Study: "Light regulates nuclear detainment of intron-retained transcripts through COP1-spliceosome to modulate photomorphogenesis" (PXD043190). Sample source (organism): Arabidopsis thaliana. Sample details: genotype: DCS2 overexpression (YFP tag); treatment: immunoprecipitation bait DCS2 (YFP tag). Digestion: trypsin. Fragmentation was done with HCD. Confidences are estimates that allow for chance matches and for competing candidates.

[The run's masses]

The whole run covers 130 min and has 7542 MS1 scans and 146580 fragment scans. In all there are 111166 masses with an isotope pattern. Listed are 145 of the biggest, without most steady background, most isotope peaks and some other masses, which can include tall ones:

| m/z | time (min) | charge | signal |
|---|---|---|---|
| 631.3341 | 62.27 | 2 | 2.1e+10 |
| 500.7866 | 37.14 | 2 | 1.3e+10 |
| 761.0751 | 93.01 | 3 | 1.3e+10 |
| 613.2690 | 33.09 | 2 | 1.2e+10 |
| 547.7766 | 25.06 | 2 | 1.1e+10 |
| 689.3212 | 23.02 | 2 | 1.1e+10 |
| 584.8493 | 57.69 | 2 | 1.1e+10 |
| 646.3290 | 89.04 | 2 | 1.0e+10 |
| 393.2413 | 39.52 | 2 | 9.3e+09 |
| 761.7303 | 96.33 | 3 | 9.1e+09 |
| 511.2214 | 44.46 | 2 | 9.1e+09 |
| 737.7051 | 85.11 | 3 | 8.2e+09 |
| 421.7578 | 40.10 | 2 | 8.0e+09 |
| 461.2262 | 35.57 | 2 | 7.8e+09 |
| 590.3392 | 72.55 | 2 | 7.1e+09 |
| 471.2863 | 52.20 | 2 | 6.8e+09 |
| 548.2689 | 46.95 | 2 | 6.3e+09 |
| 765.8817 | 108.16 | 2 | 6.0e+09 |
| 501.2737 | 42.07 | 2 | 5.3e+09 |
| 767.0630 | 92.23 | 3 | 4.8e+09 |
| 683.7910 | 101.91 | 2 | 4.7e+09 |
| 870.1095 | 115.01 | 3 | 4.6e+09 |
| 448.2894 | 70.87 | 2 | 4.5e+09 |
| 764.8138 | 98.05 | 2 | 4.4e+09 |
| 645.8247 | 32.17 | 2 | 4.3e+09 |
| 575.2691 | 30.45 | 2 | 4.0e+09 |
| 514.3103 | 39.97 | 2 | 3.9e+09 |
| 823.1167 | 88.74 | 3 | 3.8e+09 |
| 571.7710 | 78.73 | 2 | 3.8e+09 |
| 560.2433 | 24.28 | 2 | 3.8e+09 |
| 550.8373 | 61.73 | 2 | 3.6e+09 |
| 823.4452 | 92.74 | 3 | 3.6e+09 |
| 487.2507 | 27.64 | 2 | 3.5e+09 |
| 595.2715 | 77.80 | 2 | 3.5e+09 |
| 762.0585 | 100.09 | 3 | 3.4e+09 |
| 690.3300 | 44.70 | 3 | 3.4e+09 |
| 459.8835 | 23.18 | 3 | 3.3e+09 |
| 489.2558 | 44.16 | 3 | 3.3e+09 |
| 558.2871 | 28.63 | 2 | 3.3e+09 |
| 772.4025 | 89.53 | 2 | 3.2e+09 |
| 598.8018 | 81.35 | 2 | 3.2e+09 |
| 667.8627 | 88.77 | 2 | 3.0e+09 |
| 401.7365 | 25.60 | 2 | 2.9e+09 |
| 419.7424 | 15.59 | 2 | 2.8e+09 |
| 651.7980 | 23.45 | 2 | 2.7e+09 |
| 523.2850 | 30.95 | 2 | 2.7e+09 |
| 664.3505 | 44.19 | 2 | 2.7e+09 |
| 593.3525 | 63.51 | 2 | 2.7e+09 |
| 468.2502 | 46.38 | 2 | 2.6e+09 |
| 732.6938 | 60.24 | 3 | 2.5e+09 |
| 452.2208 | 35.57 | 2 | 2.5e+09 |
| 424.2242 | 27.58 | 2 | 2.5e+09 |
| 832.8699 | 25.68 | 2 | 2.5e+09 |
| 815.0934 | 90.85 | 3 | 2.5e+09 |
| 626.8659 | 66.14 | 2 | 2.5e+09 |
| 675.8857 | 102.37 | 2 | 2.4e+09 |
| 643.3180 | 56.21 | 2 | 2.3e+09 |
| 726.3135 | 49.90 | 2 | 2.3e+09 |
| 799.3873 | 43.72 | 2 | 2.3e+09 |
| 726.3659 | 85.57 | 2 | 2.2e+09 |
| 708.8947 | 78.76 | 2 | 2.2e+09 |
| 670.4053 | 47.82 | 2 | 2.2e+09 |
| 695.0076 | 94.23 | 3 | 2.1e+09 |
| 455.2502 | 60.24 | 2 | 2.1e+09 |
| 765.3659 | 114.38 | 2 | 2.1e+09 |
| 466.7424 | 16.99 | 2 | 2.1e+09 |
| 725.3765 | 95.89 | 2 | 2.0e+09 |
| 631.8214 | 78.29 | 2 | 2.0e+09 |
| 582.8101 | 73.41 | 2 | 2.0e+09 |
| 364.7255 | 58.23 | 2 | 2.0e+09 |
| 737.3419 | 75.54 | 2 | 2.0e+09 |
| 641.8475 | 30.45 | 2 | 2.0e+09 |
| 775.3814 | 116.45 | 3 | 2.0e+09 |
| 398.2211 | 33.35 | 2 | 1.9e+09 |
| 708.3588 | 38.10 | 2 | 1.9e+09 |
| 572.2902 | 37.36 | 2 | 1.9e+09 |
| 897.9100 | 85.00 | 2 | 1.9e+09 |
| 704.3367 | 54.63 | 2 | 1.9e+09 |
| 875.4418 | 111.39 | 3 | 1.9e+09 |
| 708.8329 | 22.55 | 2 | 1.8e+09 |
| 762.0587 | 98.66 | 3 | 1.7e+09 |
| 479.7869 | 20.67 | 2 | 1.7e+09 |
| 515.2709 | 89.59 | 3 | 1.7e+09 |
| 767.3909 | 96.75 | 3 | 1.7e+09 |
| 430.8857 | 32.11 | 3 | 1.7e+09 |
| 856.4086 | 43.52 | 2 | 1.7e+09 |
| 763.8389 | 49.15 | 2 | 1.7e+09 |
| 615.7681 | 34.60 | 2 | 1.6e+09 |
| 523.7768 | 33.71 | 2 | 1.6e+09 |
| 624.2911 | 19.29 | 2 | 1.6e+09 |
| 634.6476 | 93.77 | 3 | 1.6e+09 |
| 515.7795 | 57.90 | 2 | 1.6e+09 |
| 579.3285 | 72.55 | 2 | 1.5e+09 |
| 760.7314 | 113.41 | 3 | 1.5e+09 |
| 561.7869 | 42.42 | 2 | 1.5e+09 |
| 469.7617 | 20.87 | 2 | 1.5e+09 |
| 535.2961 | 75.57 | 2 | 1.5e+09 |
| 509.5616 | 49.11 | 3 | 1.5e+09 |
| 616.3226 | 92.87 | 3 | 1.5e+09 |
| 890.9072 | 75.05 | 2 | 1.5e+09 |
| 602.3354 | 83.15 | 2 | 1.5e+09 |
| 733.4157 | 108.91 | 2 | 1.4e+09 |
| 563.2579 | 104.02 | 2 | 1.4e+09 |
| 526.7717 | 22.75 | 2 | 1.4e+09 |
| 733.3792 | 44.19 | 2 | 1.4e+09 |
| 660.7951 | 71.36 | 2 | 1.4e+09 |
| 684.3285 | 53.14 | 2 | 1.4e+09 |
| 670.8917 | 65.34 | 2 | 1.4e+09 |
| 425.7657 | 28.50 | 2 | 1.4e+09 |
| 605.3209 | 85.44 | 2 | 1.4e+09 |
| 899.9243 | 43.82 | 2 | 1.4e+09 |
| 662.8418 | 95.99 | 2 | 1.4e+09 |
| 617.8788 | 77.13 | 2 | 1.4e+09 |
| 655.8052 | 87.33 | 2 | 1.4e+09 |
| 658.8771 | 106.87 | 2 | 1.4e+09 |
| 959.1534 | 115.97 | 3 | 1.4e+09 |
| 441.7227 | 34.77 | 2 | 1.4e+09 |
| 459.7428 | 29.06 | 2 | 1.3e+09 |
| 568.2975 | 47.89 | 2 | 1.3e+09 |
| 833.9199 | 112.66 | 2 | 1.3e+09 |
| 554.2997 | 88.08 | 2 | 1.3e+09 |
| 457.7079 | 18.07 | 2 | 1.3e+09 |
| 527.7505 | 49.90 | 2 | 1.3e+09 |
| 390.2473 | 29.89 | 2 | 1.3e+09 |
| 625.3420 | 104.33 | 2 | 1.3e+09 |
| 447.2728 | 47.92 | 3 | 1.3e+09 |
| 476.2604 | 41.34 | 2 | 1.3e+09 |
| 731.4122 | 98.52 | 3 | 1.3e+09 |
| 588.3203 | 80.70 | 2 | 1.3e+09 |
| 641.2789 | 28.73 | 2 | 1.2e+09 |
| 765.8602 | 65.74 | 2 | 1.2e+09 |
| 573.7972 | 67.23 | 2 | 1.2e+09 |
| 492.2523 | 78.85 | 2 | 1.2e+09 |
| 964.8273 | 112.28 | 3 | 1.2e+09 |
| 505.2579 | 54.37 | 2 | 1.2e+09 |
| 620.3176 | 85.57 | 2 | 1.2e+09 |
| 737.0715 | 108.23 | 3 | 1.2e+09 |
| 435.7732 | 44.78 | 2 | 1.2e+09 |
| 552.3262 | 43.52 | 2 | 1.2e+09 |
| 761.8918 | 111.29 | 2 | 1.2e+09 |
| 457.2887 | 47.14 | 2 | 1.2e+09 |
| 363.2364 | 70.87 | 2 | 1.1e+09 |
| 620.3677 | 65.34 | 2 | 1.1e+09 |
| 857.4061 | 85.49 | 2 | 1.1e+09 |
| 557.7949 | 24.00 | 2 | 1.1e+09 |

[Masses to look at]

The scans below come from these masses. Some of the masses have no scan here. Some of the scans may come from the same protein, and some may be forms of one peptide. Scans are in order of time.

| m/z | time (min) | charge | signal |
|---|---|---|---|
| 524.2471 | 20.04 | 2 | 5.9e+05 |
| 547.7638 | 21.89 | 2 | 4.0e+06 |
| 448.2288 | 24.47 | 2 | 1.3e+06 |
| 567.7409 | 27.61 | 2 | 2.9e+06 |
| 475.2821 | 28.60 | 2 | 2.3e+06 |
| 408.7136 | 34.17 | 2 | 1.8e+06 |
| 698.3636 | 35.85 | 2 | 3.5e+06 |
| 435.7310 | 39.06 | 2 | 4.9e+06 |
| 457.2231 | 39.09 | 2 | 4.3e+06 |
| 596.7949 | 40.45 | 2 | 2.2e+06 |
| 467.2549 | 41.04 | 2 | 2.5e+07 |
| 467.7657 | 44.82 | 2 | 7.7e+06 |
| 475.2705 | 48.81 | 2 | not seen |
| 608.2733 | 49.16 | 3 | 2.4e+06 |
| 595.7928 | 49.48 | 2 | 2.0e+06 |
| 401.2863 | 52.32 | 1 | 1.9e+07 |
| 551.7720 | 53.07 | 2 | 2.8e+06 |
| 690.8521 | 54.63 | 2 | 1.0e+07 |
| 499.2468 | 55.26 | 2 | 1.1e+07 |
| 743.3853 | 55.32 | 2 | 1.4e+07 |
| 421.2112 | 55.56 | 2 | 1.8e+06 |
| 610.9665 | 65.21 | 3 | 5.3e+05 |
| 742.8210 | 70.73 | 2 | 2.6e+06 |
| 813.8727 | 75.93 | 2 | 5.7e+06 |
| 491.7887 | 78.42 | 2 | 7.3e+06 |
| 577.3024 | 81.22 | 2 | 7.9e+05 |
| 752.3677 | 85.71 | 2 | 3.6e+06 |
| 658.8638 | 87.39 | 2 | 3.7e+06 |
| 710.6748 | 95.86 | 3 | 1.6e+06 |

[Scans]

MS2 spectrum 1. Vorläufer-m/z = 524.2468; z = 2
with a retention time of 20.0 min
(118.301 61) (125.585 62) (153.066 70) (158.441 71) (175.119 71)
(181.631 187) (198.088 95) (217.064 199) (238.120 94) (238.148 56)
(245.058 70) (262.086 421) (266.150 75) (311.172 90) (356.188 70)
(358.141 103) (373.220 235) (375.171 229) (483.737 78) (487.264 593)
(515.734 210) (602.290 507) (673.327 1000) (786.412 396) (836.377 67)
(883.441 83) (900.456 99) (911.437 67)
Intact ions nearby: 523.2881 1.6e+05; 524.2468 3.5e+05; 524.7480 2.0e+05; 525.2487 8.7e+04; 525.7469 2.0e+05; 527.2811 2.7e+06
Labelled peaks: y1 at 175.119; y3 at 373.220; y4 at 487.264; y5 at 602.290; y6 at 673.327; y7 at 786.412; y8 at 900.456; b2 at 262.086; b3 at 375.171; b2-CH4SO at 198.088; b2-NH3 at 245.058; b3-CH4SO at 311.172; b3-NH3 at 358.141; precursor-NH3^2+ at 515.734
ID: M(+15.99)NLADNPTR [99%]
Protein: Ribulose bisphosphate carboxylase/oxygenase activase, chloroplastic (At1g73110, A0A5S9WTY3)

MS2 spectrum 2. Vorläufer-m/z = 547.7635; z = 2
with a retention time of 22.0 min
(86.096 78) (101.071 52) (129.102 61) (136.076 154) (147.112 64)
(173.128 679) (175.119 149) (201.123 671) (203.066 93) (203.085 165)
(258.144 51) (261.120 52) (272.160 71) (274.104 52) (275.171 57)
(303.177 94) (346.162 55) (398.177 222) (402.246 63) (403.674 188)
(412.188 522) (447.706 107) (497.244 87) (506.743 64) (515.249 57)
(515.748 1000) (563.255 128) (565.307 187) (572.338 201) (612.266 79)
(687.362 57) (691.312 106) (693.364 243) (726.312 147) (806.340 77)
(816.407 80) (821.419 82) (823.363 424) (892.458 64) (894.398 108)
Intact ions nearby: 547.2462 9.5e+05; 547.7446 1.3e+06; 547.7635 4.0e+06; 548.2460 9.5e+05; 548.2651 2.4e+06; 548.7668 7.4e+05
Labelled peaks: y1 at 175.119; y2 at 303.177; y3 at 402.246; y4 at 565.307; y5 at 693.364; y6 at 821.419; y7 at 892.458; b2 at 203.066; b3 at 274.104; imm Q at 101.071; imm Y at 136.076
ID: SDAQQYVQR [99%]
Protein: DEAD-box ATP-dependent RNA helicase 6 (RH6, Q94BV4)

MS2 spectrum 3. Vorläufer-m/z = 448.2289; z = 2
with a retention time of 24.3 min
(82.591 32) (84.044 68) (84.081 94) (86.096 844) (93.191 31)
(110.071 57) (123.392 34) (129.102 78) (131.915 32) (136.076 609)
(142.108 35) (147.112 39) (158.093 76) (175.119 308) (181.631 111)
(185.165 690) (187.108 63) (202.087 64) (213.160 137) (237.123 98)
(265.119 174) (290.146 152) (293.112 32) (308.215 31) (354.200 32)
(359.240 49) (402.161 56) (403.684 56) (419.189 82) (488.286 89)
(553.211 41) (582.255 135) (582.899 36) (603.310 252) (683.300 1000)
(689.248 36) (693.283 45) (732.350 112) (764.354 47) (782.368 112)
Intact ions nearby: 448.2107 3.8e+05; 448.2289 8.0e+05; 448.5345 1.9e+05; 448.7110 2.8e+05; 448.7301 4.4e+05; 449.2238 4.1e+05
Labelled peaks: y1 at 175.119; y2 at 290.146; y3 at 419.189; y4 at 582.255; y5 at 683.300; y6 at 782.368; b2 at 213.160; y1-NH3 at 158.093; y3-NH3 at 402.161; y6-H2O at 764.354; a2 at 185.165; TY-CO internal at 237.123; TY internal at 265.119; YE internal at 293.112; imm E-H2O at 84.044; imm L/I at 86.096; imm Y at 136.076
ID: LVTYEDR [99%]
Protein: DEAD-box ATP-dependent RNA helicase 6 (RH6, Q94BV4) (or a close relative)

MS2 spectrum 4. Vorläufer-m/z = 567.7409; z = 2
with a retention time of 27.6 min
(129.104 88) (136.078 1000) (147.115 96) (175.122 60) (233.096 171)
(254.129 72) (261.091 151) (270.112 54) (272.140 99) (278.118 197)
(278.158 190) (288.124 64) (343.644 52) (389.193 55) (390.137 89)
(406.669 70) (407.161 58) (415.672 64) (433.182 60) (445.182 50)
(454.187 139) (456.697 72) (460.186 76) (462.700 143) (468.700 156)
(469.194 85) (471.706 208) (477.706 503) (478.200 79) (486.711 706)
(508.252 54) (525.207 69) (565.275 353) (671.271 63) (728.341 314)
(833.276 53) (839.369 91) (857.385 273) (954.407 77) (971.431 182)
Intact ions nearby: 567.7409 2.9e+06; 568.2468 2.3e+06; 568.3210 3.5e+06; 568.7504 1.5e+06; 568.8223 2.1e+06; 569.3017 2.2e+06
Labelled peaks: y1 at 147.115; y2 at 278.158; y4 at 508.252; y5 at 565.275; y6 at 728.341; y7 at 857.385; y8 at 971.431; b2 at 278.118; b3 at 407.161; y1-H2O at 129.104; y3-H2O at 389.193; y7-H2O at 839.369; y8-NH3 at 954.407; y8-NH3^2+ at 477.706; b2-NH3 at 261.091; b3-NH3 at 390.137; GTE-H2O internal at 270.112; GTE internal at 288.124; imm Y at 136.078
ID: YNEYGTEMK [99%]
Protein: Cytochrome P450 83B1 (CYP83B1, O65782)

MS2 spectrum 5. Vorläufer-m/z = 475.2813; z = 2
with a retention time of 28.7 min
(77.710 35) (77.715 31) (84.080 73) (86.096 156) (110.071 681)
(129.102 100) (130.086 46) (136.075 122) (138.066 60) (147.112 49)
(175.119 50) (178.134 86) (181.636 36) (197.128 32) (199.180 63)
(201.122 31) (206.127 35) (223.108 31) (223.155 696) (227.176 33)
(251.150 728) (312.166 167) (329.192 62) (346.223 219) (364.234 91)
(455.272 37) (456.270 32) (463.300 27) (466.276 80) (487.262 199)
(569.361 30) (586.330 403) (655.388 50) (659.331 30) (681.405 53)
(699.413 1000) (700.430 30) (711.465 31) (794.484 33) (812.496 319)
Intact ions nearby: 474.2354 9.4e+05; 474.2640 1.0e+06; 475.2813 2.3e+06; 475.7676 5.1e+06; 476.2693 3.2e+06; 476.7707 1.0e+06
Labelled peaks: y1 at 175.119; y3 at 329.192; y5 at 487.262; y6 at 586.330; y7 at 699.413; y8 at 812.496; b2 at 251.150; b3 at 364.234; b4 at 463.300; y3-NH3 at 312.166; y7-H2O at 681.405; y8-H2O at 794.484; b3-H2O at 346.223; a2 at 223.155; precursor-H2O^2+ at 466.276; LL-CO internal at 199.180; LL internal at 227.176; imm L/I at 86.096; imm H at 110.071
ID: HLLVGTPGR [99%]
Protein: DEAD-box ATP-dependent RNA helicase 6 (RH6, Q94BV4) (or a close relative)

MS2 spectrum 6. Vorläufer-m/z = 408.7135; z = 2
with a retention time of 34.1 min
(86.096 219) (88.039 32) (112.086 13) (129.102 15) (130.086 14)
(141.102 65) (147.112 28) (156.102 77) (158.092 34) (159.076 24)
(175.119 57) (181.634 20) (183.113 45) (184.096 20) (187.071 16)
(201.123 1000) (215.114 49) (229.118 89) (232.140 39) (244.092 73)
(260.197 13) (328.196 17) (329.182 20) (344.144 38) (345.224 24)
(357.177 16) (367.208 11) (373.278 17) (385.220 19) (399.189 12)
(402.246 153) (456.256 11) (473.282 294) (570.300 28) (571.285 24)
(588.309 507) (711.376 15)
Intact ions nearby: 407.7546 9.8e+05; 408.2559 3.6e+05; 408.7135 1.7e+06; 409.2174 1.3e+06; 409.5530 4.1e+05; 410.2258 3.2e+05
Labelled peaks: y1 at 175.119; y2 at 232.140; y3 at 345.224; y4 at 402.246; y5 at 473.282; y6 at 588.309; b2 at 229.118; b3 at 344.144; y1-NH3 at 158.092; y2-NH3 at 215.114; y3-NH3 at 328.196; y4-NH3 at 385.220; y5-NH3 at 456.256; y6-H2O at 570.300; y6-NH3 at 571.285; a1 at 88.039; a2 at 201.123; DA-CO internal at 159.076; DA internal at 187.071; DAG internal at 244.092; IDAG internal at 357.177; imm L/I at 86.096; imm R-NH3 at 112.086
ID: DIDAGLGR [99%]
Protein: Ribulose bisphosphate carboxylase/oxygenase activase, chloroplastic (At1g73110, A0A5S9WTY3)

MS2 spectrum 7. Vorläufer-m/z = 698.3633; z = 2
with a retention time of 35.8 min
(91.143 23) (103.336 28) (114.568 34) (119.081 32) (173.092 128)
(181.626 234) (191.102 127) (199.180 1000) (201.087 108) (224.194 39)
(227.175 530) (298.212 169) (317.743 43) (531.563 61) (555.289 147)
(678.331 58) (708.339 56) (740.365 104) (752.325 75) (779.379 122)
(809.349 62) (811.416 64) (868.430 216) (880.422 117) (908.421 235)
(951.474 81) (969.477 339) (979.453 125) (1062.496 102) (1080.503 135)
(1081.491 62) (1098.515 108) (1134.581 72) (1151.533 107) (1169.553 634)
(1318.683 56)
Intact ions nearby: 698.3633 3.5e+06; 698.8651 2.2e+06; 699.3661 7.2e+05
Labelled peaks: y2 at 191.102; y6 at 555.289; y8 at 740.365; y9 at 811.416; y10 at 868.430; y11 at 969.477; y12 at 1098.515; y13 at 1169.553; b2 at 227.175; b3 at 298.212; b12 at 1134.581; y2-H2O at 173.092; y11-H2O at 951.474; y12-H2O at 1080.503; y12-NH3 at 1081.491; y13-H2O at 1151.533; a2 at 199.180; AE internal at 201.087
ID: IIAETGAGQHGVATA [99%]
Protein: Tryptophan synthase beta chain 1, chloroplastic (TSB1, P14671) (or a close relative)

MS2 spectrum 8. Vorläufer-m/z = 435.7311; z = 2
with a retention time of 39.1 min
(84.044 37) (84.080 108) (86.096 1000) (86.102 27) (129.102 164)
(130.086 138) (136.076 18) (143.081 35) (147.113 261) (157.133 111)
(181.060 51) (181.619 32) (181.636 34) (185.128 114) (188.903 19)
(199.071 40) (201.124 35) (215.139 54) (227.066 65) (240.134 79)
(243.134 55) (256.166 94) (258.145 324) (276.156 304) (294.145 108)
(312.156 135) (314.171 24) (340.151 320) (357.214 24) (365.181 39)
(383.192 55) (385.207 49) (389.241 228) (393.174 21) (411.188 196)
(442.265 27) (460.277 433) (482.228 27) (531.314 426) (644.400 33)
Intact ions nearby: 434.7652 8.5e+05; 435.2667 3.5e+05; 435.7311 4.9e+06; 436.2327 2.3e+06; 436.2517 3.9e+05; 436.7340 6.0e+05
Labelled peaks: y1 at 147.113; y4 at 460.277; y5 at 531.314; y6 at 644.400; b2 at 227.066; b3 at 340.151; b4 at 411.188; y1-H2O at 129.102; y1-NH3 at 130.086; y4-H2O at 442.265; b4-H2O at 393.174; a1 at 84.044; a2 at 199.071; a3 at 312.156; a4 at 383.192; LA-CO internal at 157.133; LA internal at 185.128; DVV internal at 314.171; ADVV internal at 385.207; imm K-NH3 at 84.080; imm L/I at 86.096
ID: (-17.03)-QDLADVVK [95%]
Protein: Pentatricopeptide repeat-containing protein At1g73710 (At1g73710, Q9C9U0)

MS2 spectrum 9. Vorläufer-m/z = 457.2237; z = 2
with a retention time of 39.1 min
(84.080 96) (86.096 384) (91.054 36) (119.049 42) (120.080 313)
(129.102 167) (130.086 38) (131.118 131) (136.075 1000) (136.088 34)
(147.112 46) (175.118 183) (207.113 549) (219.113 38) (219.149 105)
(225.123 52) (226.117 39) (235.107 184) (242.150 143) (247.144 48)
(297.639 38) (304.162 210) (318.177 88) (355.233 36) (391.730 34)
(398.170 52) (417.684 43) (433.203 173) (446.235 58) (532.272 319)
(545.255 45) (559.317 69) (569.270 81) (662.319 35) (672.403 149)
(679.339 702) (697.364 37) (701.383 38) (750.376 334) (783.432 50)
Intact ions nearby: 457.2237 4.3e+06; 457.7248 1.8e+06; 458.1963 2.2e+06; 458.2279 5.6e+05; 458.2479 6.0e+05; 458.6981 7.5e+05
Labelled peaks: y1 at 175.118; y2 at 304.162; y3 at 433.203; y4 at 532.272; y5 at 679.339; y6 at 750.376; b2 at 235.107; y5-NH3 at 662.319; a2 at 207.113; AF internal at 219.113; FV-CO internal at 219.149; FV internal at 247.144; imm F at 120.080; imm Y at 136.075
ID: YAFVEER [99%]
Protein: DEAD-box ATP-dependent RNA helicase 6 (RH6, Q94BV4) (or a close relative)

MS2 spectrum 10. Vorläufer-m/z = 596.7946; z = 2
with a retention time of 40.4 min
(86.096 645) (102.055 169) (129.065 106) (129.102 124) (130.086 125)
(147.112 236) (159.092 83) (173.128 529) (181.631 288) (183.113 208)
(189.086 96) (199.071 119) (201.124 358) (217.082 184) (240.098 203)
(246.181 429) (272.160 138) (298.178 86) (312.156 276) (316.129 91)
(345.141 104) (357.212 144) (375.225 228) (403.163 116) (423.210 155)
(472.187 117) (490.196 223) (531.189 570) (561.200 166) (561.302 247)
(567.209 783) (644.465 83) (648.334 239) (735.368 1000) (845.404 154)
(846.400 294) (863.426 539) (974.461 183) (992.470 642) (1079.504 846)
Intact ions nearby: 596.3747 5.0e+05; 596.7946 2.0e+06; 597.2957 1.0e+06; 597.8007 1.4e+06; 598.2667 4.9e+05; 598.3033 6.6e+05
Labelled peaks: y1 at 147.112; y2 at 246.181; y3 at 375.225; y4 at 561.302; y5 at 648.334; y6 at 735.368; y7 at 863.426; y8 at 992.470; y9 at 1079.504; b2 at 201.124; y1-H2O at 129.102; y1-NH3 at 130.086; y3-H2O at 357.212; y7-NH3 at 846.400; y7-H2O^2+ at 423.210; y8-H2O at 974.461; b2-H2O at 183.113; b3-H2O at 312.156; a2 at 173.128; SE-CO internal at 189.086; SE-H2O internal at 199.071; SE internal at 217.082; WE internal at 316.129; SEQ internal at 345.141; SWE internal at 403.163; SSWE internal at 490.196; imm L/I at 86.096; imm E at 102.055; imm W at 159.092
ID: LSEQSSWEVK [99%]
Protein: Ribulose bisphosphate carboxylase/oxygenase activase, chloroplastic (At1g73110, A0A5S9WTY3)

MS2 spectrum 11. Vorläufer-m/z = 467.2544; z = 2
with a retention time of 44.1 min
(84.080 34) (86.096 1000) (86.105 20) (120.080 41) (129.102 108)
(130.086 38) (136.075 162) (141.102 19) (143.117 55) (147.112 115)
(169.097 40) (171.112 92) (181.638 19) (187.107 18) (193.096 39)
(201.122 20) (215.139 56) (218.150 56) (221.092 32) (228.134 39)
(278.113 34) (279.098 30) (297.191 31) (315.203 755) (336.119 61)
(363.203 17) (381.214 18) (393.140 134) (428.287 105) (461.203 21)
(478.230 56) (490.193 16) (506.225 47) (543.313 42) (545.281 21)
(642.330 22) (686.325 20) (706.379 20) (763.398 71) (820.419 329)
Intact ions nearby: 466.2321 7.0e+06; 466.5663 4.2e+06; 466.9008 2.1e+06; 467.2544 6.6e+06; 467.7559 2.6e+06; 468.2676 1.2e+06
Labelled peaks: y1 at 147.112; y2 at 218.150; y3 at 315.203; y4 at 428.287; y5 at 543.313; y6 at 706.379; y7 at 763.398; y8 at 820.419; b2 at 171.112; b3 at 228.134; b5 at 506.225; y1-H2O at 129.102; y1-NH3 at 130.086; y2-NH3 at 201.122; y3-H2O at 297.191; a2 at 143.117; a5 at 478.230; PA-CO internal at 141.102; PA internal at 169.097; GY-CO internal at 193.096; GY internal at 221.092; GGY internal at 278.113; YD internal at 279.098; GYD internal at 336.119; GGYD internal at 393.140; imm K-NH3 at 84.080; imm L/I at 86.096; imm Y at 136.075
ID: IGGYDIPAK [99%]
Protein: Cytochrome P450 83B1 (CYP83B1, O65782)

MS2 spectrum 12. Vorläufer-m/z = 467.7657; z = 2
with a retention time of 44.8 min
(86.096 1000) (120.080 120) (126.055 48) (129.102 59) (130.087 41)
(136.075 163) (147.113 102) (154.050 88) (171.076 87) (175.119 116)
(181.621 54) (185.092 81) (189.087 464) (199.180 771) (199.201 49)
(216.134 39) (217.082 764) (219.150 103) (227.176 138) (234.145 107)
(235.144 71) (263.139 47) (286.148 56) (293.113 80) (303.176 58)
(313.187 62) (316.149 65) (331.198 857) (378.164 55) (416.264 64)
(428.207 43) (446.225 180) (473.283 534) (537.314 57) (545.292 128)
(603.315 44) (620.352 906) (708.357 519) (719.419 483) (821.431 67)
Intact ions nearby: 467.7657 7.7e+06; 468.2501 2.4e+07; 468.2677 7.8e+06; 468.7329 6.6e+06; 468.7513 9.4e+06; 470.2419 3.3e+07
Labelled peaks: y1 at 147.113; y2 at 234.145; y3 at 331.198; y4 at 446.225; y5 at 545.292; y6 at 708.357; b2 at 227.176; y1-H2O at 129.102; y1-NH3 at 130.087; y2-H2O at 216.134; y3-H2O at 313.187; a2 at 199.180; PS internal at 185.092; YV-CO internal at 235.144; YV internal at 263.139; YVD internal at 378.164; imm L/I at 86.096; imm Y at 136.075
ID: LIYVDPSK [99%]
Protein: 3-phosphoinositide-dependent protein kinase 1 (PDPK1, Q9XF67) (or a close relative)

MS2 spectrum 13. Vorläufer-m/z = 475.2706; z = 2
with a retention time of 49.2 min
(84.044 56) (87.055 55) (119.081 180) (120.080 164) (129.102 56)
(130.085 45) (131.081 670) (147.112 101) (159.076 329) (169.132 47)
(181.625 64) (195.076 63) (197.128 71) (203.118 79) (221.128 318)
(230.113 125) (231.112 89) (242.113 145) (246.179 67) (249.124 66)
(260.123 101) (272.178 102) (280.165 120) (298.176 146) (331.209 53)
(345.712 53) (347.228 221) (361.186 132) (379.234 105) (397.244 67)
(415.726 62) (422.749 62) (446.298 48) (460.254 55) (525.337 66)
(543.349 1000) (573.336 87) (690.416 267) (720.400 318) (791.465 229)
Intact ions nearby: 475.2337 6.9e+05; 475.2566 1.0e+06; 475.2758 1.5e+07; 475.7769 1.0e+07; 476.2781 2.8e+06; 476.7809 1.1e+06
Labelled peaks: y1 at 147.112; y2 at 246.179; y3 at 347.228; y4 at 446.298; y5 at 543.349; y5^2+ at 272.178; y6 at 690.416; y6^2+ at 345.712; y7 at 791.465; b2 at 159.076; b3 at 260.123; y1-H2O at 129.102; y1-NH3 at 130.085; y5-H2O at 525.337; y8-H2O^2+ at 422.749; b3-H2O at 242.113; a2 at 131.081; PV-CO internal at 169.132; PV internal at 197.128; TF-CO internal at 221.128; TF-H2O internal at 231.112; TF internal at 249.124; PVT-H2O internal at 280.165; PVT internal at 298.176; PVTV internal at 397.244; imm F at 120.080
ID: SATFPVTVK [99%]
Protein: DEAD-box ATP-dependent RNA helicase 6 (RH6, Q94BV4) (or a close relative)

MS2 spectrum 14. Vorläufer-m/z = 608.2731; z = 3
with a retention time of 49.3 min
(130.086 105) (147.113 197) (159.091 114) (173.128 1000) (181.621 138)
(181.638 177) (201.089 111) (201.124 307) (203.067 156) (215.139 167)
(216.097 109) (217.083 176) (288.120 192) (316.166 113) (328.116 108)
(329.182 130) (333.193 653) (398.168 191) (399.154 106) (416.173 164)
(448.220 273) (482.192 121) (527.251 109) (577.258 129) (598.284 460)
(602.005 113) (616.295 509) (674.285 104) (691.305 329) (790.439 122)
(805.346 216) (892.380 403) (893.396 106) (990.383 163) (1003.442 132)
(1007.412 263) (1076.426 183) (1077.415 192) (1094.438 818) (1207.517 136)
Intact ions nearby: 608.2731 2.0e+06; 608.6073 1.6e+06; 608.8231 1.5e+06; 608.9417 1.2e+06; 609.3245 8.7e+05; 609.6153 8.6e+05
Labelled peaks: y1 at 147.113; y2 at 333.193; y3 at 448.220; y4 at 577.258; y5 at 691.305; y6 at 805.346; y7 at 892.380; y8 at 1007.412; y9 at 1094.438; y10 at 1207.517; b2 at 201.124; b3 at 329.182; b6 at 616.295; y1-NH3 at 130.086; y2-NH3 at 316.166; y3-NH3^2+ at 216.097; y5-NH3 at 674.285; y8-NH3 at 990.383; y9-H2O at 1076.426; y9-NH3 at 1077.415; b5-H2O at 527.251; b6-H2O at 598.284; a2 at 173.128; SD internal at 203.067; SE internal at 217.083; SEA internal at 288.120; imm W at 159.091
ID: TVQSEAISDSNNEDWK [99%]
Protein: DEAD-box ATP-dependent RNA helicase 6 (RH6, Q94BV4)

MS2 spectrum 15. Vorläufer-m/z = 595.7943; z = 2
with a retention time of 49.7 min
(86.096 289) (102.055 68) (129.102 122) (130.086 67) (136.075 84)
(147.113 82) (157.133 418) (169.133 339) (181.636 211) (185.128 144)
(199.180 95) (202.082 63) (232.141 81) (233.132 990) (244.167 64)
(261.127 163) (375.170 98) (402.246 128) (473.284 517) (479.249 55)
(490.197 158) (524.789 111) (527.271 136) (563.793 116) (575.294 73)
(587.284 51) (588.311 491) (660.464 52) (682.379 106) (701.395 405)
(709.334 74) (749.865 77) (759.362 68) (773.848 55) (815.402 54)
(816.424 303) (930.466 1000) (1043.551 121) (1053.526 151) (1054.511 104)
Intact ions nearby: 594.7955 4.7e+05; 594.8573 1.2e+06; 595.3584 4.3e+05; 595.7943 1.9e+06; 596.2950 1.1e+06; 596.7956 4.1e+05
Relative to scan 6, this peptide measures about 374.16 Da heavier. Shared peaks include that scan's y2, y4, y5 and y6.
Labelled peaks: y2 at 232.141; y4 at 402.246; y5 at 473.284; y6 at 588.311; y7 at 701.395; y8 at 816.424; y9 at 930.466; y10 at 1043.551; b2 at 261.127; b3 at 375.170; b4 at 490.197; a2 at 233.132; precursor-CH4SO^2+ at 563.793; precursor-NH3^2+ at 587.284; imm L/I at 86.096
ID: M(+15.99)INDIDAGLGR [99%]
Protein: Ribulose bisphosphate carboxylase/oxygenase activase, chloroplastic (At1g73110, A0A5S9WTY3)

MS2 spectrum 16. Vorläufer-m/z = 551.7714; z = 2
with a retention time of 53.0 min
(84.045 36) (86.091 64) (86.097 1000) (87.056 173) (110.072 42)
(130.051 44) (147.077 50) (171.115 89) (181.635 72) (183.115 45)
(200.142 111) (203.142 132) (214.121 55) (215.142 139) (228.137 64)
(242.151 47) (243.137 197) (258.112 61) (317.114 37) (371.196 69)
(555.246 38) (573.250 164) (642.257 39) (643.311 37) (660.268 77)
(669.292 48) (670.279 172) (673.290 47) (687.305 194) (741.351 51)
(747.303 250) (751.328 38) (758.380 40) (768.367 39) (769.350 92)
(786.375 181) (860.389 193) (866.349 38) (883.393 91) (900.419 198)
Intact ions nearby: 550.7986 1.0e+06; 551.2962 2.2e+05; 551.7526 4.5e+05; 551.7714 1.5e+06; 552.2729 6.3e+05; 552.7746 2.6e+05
Labelled peaks: y2 at 203.142; b2 at 171.115; b3 at 242.151; b4 at 371.196; b7 at 687.305; b8 at 786.375; b9 at 900.419; b6-H2O at 555.246; b7-H2O at 669.292; b7-NH3 at 670.279; b8-H2O at 768.367; b8-NH3 at 769.350; b9-NH3 at 883.393; a8 at 758.380; NI-CO internal at 200.142; NV internal at 214.121; NI internal at 228.137; GAE internal at 258.112; SDN internal at 317.114; imm E-H2O at 84.045; imm L/I at 86.097; imm N at 87.056
ID: LGAESDNVNIA [99%]
Protein: Ribulose bisphosphate carboxylase/oxygenase activase, chloroplastic (At1g73110, A0A5S9WTY3)

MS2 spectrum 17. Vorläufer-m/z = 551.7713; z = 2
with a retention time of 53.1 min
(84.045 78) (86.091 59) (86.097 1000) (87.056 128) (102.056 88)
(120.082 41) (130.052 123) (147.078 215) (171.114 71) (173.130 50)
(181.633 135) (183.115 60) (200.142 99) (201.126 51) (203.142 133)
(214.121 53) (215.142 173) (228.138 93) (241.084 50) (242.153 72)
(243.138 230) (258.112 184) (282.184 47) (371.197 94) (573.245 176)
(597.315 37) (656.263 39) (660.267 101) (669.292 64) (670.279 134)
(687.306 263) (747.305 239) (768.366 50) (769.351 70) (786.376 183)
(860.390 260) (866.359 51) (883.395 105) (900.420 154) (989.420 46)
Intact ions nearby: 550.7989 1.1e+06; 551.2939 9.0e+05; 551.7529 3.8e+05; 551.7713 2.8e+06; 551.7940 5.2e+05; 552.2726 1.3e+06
The same precursor as scan 16 and at about the same time. The peaks in common include that scan's b2, b3, b4, b7, b8, b9 and y2.
Labelled peaks: y2 at 203.142; b2 at 171.114; b3 at 242.153; b4 at 371.197; b7 at 687.306; b8 at 786.376; b9 at 900.420; b7-H2O at 669.292; b7-NH3 at 670.279; b8-H2O at 768.366; b8-NH3 at 769.351; b9-NH3 at 883.395; NI-CO internal at 200.142; NV internal at 214.121; NI internal at 228.138; GAE internal at 258.112; imm E-H2O at 84.045; imm L/I at 86.097; imm N at 87.056; imm E at 102.056
ID: LGAESDNVNIA [99%]
Protein: Ribulose bisphosphate carboxylase/oxygenase activase, chloroplastic (At1g73110, A0A5S9WTY3)

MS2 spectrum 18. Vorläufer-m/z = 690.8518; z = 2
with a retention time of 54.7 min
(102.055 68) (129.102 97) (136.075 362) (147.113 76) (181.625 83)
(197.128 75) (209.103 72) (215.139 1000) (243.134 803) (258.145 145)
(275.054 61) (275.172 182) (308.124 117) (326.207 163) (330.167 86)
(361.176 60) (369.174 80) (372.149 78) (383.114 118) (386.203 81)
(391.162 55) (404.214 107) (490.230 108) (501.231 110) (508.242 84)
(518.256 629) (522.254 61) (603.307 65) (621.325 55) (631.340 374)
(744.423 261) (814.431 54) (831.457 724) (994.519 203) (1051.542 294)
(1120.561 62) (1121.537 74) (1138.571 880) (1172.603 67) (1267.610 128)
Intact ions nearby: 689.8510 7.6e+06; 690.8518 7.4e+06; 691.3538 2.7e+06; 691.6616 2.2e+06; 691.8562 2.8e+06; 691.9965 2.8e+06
Labelled peaks: y1 at 147.113; y2 at 275.172; y3 at 404.214; y4 at 518.256; y5 at 631.340; y6 at 744.423; y7 at 831.457; y8 at 994.519; y9 at 1051.542; y10 at 1138.571; y11 at 1267.610; b2 at 243.134; b3 at 330.167; y1-H2O at 129.102; y2-NH3 at 258.145; y3-H2O at 386.203; y4-NH3 at 501.231; y7-NH3 at 814.431; y10-H2O at 1120.561; y10-NH3 at 1121.537; b4-H2O at 369.174; a2 at 215.139; SGY internal at 308.124; NEQ internal at 372.149; imm E at 102.055; imm Y at 136.075
ID: LESGYSLINEQK [99%]
Protein: Ribulose bisphosphate carboxylase/oxygenase activase, chloroplastic (At1g73110, A0A5S9WTY3)

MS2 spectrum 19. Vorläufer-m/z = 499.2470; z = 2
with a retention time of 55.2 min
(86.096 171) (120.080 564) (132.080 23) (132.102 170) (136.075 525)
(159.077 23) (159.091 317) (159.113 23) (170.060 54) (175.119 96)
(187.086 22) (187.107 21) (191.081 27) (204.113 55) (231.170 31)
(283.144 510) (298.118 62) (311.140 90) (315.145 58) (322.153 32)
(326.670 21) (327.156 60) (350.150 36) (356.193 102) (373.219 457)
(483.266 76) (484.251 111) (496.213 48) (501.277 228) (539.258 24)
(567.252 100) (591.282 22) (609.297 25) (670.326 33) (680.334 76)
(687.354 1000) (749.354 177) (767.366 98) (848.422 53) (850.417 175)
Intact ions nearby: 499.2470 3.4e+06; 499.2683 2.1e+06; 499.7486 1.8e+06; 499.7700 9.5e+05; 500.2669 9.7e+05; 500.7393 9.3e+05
Labelled peaks: y1 at 175.119; y3 at 373.219; y4 at 501.277; y5 at 687.354; y6 at 850.417; b2 at 311.140; y3-NH3 at 356.193; y4-H2O at 483.266; y4-NH3 at 484.251; y5-NH3 at 670.326; a2 at 283.144; WQ internal at 315.145; YW-CO internal at 322.153; YW internal at 350.150; imm F at 120.080; imm Y at 136.075; imm W at 159.091
ID: FYWQPTR [99%]
Protein: Ribulose bisphosphate carboxylase/oxygenase activase, chloroplastic (At1g73110, A0A5S9WTY3)

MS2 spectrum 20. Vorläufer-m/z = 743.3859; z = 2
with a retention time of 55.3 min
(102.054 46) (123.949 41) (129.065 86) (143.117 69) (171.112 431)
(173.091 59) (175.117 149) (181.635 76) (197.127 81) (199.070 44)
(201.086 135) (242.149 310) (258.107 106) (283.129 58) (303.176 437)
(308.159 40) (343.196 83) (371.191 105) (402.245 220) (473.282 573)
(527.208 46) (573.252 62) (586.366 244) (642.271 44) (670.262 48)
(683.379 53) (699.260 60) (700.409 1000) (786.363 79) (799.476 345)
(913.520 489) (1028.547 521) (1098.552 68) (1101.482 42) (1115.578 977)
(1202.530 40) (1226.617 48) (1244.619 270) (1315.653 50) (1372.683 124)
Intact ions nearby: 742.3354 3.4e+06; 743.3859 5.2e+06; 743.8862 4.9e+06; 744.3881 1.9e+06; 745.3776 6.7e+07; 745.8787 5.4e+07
Relative to scan 16, this peptide measures about 383.23 Da heavier. The peaks in common include that scan's b2, b3, b4 and b8. Moved by the same mass: that scan's y2 to 586.366 (y6 here).
Labelled peaks: y1 at 175.117; y3 at 303.176; y4 at 402.245; y5 at 473.282; y6 at 586.366; y7 at 700.409; y8 at 799.476; y9 at 913.520; y10 at 1028.547; y11 at 1115.578; y12 at 1244.619; y13 at 1315.653; y14 at 1372.683; b2 at 171.112; b3 at 242.149; b4 at 371.191; b6 at 573.252; b8 at 786.363; y7-NH3 at 683.379; y11-NH3 at 1098.552; y12-H2O at 1226.617; b7-NH3 at 670.262; a2 at 143.117; a4 at 343.196; GA internal at 129.065; AE-CO internal at 173.091; AE internal at 201.086; GAE internal at 258.107; imm E at 102.054
ID: LGAESDNVNIAVGAR [99%]
Protein: Ribulose bisphosphate carboxylase/oxygenase activase, chloroplastic (At1g73110, A0A5S9WTY3)

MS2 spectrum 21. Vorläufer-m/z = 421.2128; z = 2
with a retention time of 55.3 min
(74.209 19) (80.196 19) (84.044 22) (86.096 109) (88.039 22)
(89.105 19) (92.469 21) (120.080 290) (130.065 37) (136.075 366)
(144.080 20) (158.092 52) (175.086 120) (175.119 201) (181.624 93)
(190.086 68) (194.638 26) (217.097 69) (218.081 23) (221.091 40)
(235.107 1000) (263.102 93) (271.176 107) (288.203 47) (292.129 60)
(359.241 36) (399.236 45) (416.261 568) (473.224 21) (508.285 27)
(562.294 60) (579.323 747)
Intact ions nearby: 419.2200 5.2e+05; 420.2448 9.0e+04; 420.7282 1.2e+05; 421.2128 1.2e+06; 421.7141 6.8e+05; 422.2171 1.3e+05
Labelled peaks: y1 at 175.119; y2 at 288.203; y3 at 359.241; y4 at 416.261; y5 at 579.323; b2 at 263.102; y1-NH3 at 158.092; y2-NH3 at 271.176; y4-NH3 at 399.236; y5-NH3 at 562.294; a1 at 88.039; a2 at 235.107; YG internal at 221.091; YGA internal at 292.129; imm L/I at 86.096; imm F at 120.080; imm Y at 136.075
ID: DFYGALR [99%]
Protein: Ribulose bisphosphate carboxylase/oxygenase activase, chloroplastic (At1g73110, A0A5S9WTY3)

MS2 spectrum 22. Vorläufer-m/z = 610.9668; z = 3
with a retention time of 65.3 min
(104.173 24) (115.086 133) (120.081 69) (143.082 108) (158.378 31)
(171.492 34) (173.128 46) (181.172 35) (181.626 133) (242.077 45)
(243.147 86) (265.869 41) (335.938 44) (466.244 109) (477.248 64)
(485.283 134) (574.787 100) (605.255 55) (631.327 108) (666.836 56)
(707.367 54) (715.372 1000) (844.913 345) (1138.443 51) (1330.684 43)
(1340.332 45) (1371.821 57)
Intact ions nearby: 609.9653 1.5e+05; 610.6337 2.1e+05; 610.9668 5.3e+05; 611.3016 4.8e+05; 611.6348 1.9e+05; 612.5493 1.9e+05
Labelled peaks: y4 at 466.244; y9^2+ at 574.787; y10^2+ at 631.327; y12^2+ at 715.372; y15^2+ at 844.913; b2 at 143.082; a2 at 115.086; imm F at 120.081
ID: AAGSDPALWQRPDSFGR [90%]
Protein: Tryptophan synthase beta chain 1, chloroplastic (TSB1, P14671)

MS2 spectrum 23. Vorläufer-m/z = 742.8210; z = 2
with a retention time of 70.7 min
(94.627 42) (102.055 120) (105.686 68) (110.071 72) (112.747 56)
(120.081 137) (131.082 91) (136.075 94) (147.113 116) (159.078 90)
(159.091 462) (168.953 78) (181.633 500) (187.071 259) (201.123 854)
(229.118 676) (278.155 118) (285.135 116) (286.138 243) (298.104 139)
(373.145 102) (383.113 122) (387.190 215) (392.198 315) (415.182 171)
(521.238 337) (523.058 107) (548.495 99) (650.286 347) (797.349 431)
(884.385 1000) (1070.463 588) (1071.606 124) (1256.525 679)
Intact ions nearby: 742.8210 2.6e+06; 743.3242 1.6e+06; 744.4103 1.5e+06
Labelled peaks: y1 at 147.113; y2 at 278.155; y3 at 392.198; y4 at 521.238; y5 at 650.286; y6 at 797.349; y7 at 884.385; y8 at 1070.463; y10 at 1256.525; b2 at 229.118; b3 at 286.138; b4 at 415.182; a2 at 201.123; a4 at 387.190; EG-CO internal at 159.078; EG internal at 187.071; imm E at 102.055; imm F at 120.081; imm W at 159.091
ID: VEGEWSFEENMK [99%]
Protein: Activator of Hsp90 ATPase AHSA1-like N-terminal domain-containing protein (At5g58110, A0A178UFG4)

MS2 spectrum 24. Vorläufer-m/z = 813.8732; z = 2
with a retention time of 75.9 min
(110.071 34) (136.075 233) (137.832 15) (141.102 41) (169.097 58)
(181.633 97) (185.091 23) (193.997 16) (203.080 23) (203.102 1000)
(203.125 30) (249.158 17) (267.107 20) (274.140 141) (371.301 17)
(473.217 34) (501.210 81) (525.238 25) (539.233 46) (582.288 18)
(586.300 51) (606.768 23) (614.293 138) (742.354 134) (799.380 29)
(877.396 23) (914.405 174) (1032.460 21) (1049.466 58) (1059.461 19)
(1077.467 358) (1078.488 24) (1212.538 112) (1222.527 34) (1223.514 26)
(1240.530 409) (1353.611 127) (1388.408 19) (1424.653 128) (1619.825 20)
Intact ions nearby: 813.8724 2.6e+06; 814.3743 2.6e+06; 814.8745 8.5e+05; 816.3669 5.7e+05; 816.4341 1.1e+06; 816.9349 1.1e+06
Labelled peaks: y2 at 203.102; y3 at 274.140; b4 at 501.210; b5 at 614.293; b6 at 742.354; b7 at 799.380; b8 at 914.405; b9 at 1077.467; b9^2+ at 539.233; b10 at 1240.530; b11 at 1353.611; b12 at 1424.653; y2-H2O at 185.091; b9-H2O at 1059.461; b10-H2O at 1222.527; b10-NH3 at 1223.514; a4 at 473.217; a5 at 586.300; a9 at 1049.466; a10 at 1212.538; AP-CO internal at 141.102; AP internal at 169.097; EH internal at 267.107; imm H at 110.071; imm Y at 136.075
ID: SFEHLQGDYYIAPS [99%]
Protein: Ribulose bisphosphate carboxylase/oxygenase activase, chloroplastic (At1g73110, A0A5S9WTY3)

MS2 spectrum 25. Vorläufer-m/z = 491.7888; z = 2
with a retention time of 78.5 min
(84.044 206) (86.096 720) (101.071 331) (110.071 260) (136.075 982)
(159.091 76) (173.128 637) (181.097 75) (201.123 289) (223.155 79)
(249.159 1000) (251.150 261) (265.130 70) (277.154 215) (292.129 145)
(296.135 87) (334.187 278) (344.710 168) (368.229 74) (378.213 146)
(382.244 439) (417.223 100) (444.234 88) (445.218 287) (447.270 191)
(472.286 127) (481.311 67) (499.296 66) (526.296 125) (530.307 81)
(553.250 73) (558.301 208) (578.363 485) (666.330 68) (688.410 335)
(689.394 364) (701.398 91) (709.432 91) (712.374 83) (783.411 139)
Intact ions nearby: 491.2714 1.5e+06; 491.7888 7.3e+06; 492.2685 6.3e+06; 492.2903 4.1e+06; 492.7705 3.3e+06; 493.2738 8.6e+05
Labelled peaks: y3 at 382.244; y4 at 481.311; y5 at 578.363; b2 at 277.154; y6-NH3 at 689.394; a2 at 249.159; HL-CO internal at 223.155; HL internal at 251.150; YQ internal at 292.129; PVH internal at 334.187; PVHL internal at 447.270; imm Q-NH3 at 84.044; imm L/I at 86.096; imm Q at 101.071; imm H at 110.071; imm Y at 136.075
ID: LYQPVHLL [98%]
Protein: DEAD-box ATP-dependent RNA helicase 6 (RH6, Q94BV4) (or a close relative)

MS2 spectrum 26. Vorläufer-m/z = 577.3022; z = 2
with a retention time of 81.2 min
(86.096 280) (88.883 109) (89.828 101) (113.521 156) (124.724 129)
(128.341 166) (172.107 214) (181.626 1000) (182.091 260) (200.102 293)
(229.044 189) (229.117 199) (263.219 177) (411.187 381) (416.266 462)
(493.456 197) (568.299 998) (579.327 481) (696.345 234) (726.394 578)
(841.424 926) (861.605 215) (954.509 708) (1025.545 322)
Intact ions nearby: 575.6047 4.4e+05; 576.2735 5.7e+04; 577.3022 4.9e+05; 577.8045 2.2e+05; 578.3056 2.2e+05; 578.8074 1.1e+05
Labelled peaks: y4 at 416.266; y5 at 579.327; y6 at 726.394; y7 at 841.424; y8 at 954.509; y9 at 1025.545; b2 at 200.102; b2-H2O at 182.091; b4-NH3 at 411.187; a2 at 172.107; precursor-H2O^2+ at 568.299; LD internal at 229.117; imm L/I at 86.096
ID: QALDFYGALR [99%]
Protein: Ribulose bisphosphate carboxylase/oxygenase activase, chloroplastic (At1g73110, A0A5S9WTY3)

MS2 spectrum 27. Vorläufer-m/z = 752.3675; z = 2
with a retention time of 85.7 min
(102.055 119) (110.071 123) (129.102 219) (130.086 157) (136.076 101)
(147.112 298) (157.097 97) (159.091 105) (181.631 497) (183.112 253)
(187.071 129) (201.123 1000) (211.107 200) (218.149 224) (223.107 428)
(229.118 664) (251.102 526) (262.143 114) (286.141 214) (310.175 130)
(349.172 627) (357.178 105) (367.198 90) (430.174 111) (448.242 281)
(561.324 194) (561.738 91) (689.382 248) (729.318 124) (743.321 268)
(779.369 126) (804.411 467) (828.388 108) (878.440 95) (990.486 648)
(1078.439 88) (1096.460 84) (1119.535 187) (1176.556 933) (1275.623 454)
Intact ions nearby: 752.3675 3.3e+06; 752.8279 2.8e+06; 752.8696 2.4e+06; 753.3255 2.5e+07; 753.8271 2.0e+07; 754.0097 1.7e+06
Labelled peaks: y1 at 147.112; y2 at 262.143; y3 at 349.172; y4 at 448.242; y5 at 561.324; y6 at 689.382; y7 at 804.411; y8 at 990.486; y9 at 1119.535; y10 at 1176.556; y11 at 1275.623; b2 at 229.118; y1-H2O at 129.102; y1-NH3 at 130.086; b2-H2O at 211.107; b3-H2O at 310.175; b4-H2O at 367.198; a1 at 102.055; a2 at 201.123; VG internal at 157.097; GE internal at 187.071; VGE internal at 286.141; DQL internal at 357.178; WDQ internal at 430.174; imm W at 159.091
ID: EVVGEWDQLVSDK [99%]
Protein: Cytochrome P450 72A15 (CYP72A15, Q9LUC5)

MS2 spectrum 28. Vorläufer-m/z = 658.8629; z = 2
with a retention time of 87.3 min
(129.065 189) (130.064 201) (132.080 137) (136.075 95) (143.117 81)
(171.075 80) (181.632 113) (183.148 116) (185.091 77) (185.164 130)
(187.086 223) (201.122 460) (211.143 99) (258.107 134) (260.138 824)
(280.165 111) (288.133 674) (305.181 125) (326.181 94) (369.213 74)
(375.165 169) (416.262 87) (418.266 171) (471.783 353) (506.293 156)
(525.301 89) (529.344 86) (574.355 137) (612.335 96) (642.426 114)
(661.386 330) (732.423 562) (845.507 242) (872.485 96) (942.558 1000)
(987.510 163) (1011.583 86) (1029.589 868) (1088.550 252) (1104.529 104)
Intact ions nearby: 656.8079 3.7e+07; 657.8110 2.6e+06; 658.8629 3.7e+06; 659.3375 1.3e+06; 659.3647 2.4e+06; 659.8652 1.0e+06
Labelled peaks: y3 at 305.181; y4 at 418.266; y6 at 574.355; y7 at 661.386; y8 at 732.423; y9 at 845.507; y10 at 942.558; y10^2+ at 471.783; y11 at 1029.589; b2 at 288.133; b3 at 375.165; y11-H2O at 1011.583; y11-H2O^2+ at 506.293; a2 at 260.138; PL-CO internal at 183.148; SP internal at 185.091; PL internal at 211.143; SPLA internal at 369.213; PLASGV internal at 525.301
ID: TWSPLASGVLTGK [99%]
Protein: Probable voltage-gated potassium channel subunit beta (KAB1, O23016)

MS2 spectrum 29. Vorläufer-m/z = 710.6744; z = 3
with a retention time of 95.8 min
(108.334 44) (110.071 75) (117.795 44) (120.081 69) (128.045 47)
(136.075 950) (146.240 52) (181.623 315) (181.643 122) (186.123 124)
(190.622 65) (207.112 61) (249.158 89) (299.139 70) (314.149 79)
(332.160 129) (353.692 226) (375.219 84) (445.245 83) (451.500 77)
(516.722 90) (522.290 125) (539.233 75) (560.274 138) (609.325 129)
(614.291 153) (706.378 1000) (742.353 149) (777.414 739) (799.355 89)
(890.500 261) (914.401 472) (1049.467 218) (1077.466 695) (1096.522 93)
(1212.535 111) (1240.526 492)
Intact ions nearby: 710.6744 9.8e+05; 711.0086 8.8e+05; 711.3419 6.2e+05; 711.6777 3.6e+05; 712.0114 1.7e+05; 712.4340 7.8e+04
Compared with scan 24, this peptide measures about 503.27 Da heavier. The peaks in common include scan 24's b5, b6, b8, b9, b9^2+ and b10. Shifted by that mass: that scan's y2 to 706.378 (y6 here), y3 to 777.414 (y7 here).
Labelled peaks: y3 at 375.219; y4 at 522.290; y5 at 609.325; y6 at 706.378; y6^2+ at 353.692; y7 at 777.414; y8 at 890.500; b5 at 614.291; b6 at 742.353; b8 at 914.401; b9 at 1077.466; b9^2+ at 539.233; b10 at 1240.526; a2 at 207.112; a9 at 1049.467; a10 at 1212.535; PSF-H2O internal at 314.149; PSF internal at 332.160; YIAP internal at 445.245; PSFLD internal at 560.274; imm H at 110.071; imm F at 120.081; imm Y at 136.075
ID: SFEHLQGDYYIAPSFLDK [99%]
Protein: Ribulose bisphosphate carboxylase/oxygenase activase, chloroplastic (At1g73110, A0A5S9WTY3)

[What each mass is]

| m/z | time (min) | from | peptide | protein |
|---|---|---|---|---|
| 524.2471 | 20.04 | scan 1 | M(+15.99)NLADNPTR | Ribulose bisphosphate carboxylase/oxygenase activase, chloroplastic (A0A5S9WTY3) |
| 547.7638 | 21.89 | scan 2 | SDAQQYVQR | RH6 |
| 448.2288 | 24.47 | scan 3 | LVTYEDR | RH6 (or a close relative) |
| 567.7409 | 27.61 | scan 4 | YNEYGTEMK | CYP83B1 |
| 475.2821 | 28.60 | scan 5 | HLLVGTPGR | RH6 (or a close relative) |
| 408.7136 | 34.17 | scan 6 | DIDAGLGR | Ribulose bisphosphate carboxylase/oxygenase activase, chloroplastic (A0A5S9WTY3) |
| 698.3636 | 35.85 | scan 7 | IIAETGAGQHGVATA | TSB1 (or a close relative) |
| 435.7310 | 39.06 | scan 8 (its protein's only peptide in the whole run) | (-17.03)-QDLADVVK | At1g73710 (rests on one peptide) |
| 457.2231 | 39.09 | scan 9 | YAFVEER | RH6 (or a close relative) |
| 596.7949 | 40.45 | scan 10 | LSEQSSWEVK | Ribulose bisphosphate carboxylase/oxygenase activase, chloroplastic (A0A5S9WTY3) |
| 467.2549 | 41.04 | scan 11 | IGGYDIPAK | CYP83B1 |
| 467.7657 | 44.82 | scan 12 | LIYVDPSK | PDPK1 (or a close relative) |
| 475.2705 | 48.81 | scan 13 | SATFPVTVK | RH6 (or a close relative) |
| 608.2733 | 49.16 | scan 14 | TVQSEAISDSNNEDWK | RH6 |
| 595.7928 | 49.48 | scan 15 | M(+15.99)INDIDAGLGR | Ribulose bisphosphate carboxylase/oxygenase activase, chloroplastic (A0A5S9WTY3) |
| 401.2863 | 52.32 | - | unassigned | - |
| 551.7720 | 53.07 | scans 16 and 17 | LGAESDNVNIA | Ribulose bisphosphate carboxylase/oxygenase activase, chloroplastic (A0A5S9WTY3) |
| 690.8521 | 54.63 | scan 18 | LESGYSLINEQK | Ribulose bisphosphate carboxylase/oxygenase activase, chloroplastic (A0A5S9WTY3) |
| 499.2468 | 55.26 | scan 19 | FYWQPTR | Ribulose bisphosphate carboxylase/oxygenase activase, chloroplastic (A0A5S9WTY3) |
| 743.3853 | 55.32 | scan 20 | LGAESDNVNIAVGAR | Ribulose bisphosphate carboxylase/oxygenase activase, chloroplastic (A0A5S9WTY3) |
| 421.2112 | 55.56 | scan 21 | DFYGALR | Ribulose bisphosphate carboxylase/oxygenase activase, chloroplastic (A0A5S9WTY3) |
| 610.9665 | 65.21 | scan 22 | AAGSDPALWQRPDSFGR | TSB1 |
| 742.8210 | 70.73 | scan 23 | VEGEWSFEENMK | Activator of Hsp90 ATPase AHSA1-like N-terminal domain-containing protein (A0A178UFG4) |
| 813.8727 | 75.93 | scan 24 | SFEHLQGDYYIAPS | Ribulose bisphosphate carboxylase/oxygenase activase, chloroplastic (A0A5S9WTY3) |
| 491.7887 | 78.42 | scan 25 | LYQPVHLL | RH6 (or a close relative) |
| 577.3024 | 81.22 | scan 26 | QALDFYGALR | Ribulose bisphosphate carboxylase/oxygenase activase, chloroplastic (A0A5S9WTY3) |
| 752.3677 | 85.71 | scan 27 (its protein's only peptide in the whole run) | EVVGEWDQLVSDK | CYP72A15 (rests on one peptide) |
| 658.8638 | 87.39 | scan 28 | TWSPLASGVLTGK | KAB1 |
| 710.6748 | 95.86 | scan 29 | SFEHLQGDYYIAPSFLDK | Ribulose bisphosphate carboxylase/oxygenase activase, chloroplastic (A0A5S9WTY3) |

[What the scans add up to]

- Scans 1, 6, 10, 15, 16, 17, 18, 19, 20, 21, 24, 26 and 29: 12 peptides of Ribulose bisphosphate carboxylase/oxygenase activase, chloroplastic (At1g73110, A0A5S9WTY3). These scans cover residues 64-73, 84-98, 128-145, 233-243, 261-269, 310-316, 347-356 and 404-415 of its 432 residues.
- Scans 2, 3, 5, 9, 13, 14 and 25: 7 peptides of DEAD-box ATP-dependent RNA helicase 6 (RH6, Q94BV4). These scans cover residues 62-70, 116-131, 269-282, 334-342, 370-376 and 494-500 of its 528 residues. 5 of the peptides could also come from a close relative.
- Scans 4 and 11: 2 peptides of Cytochrome P450 83B1 (CYP83B1, O65782). These scans cover residues 190-198 and 378-386 of its 499 residues.
- Scans 7 and 22: 2 peptides of Tryptophan synthase beta chain 1, chloroplastic (TSB1, P14671). These scans cover residues 64-80 and 184-198 of its 470 residues. 1 of the peptides could also come from a close relative.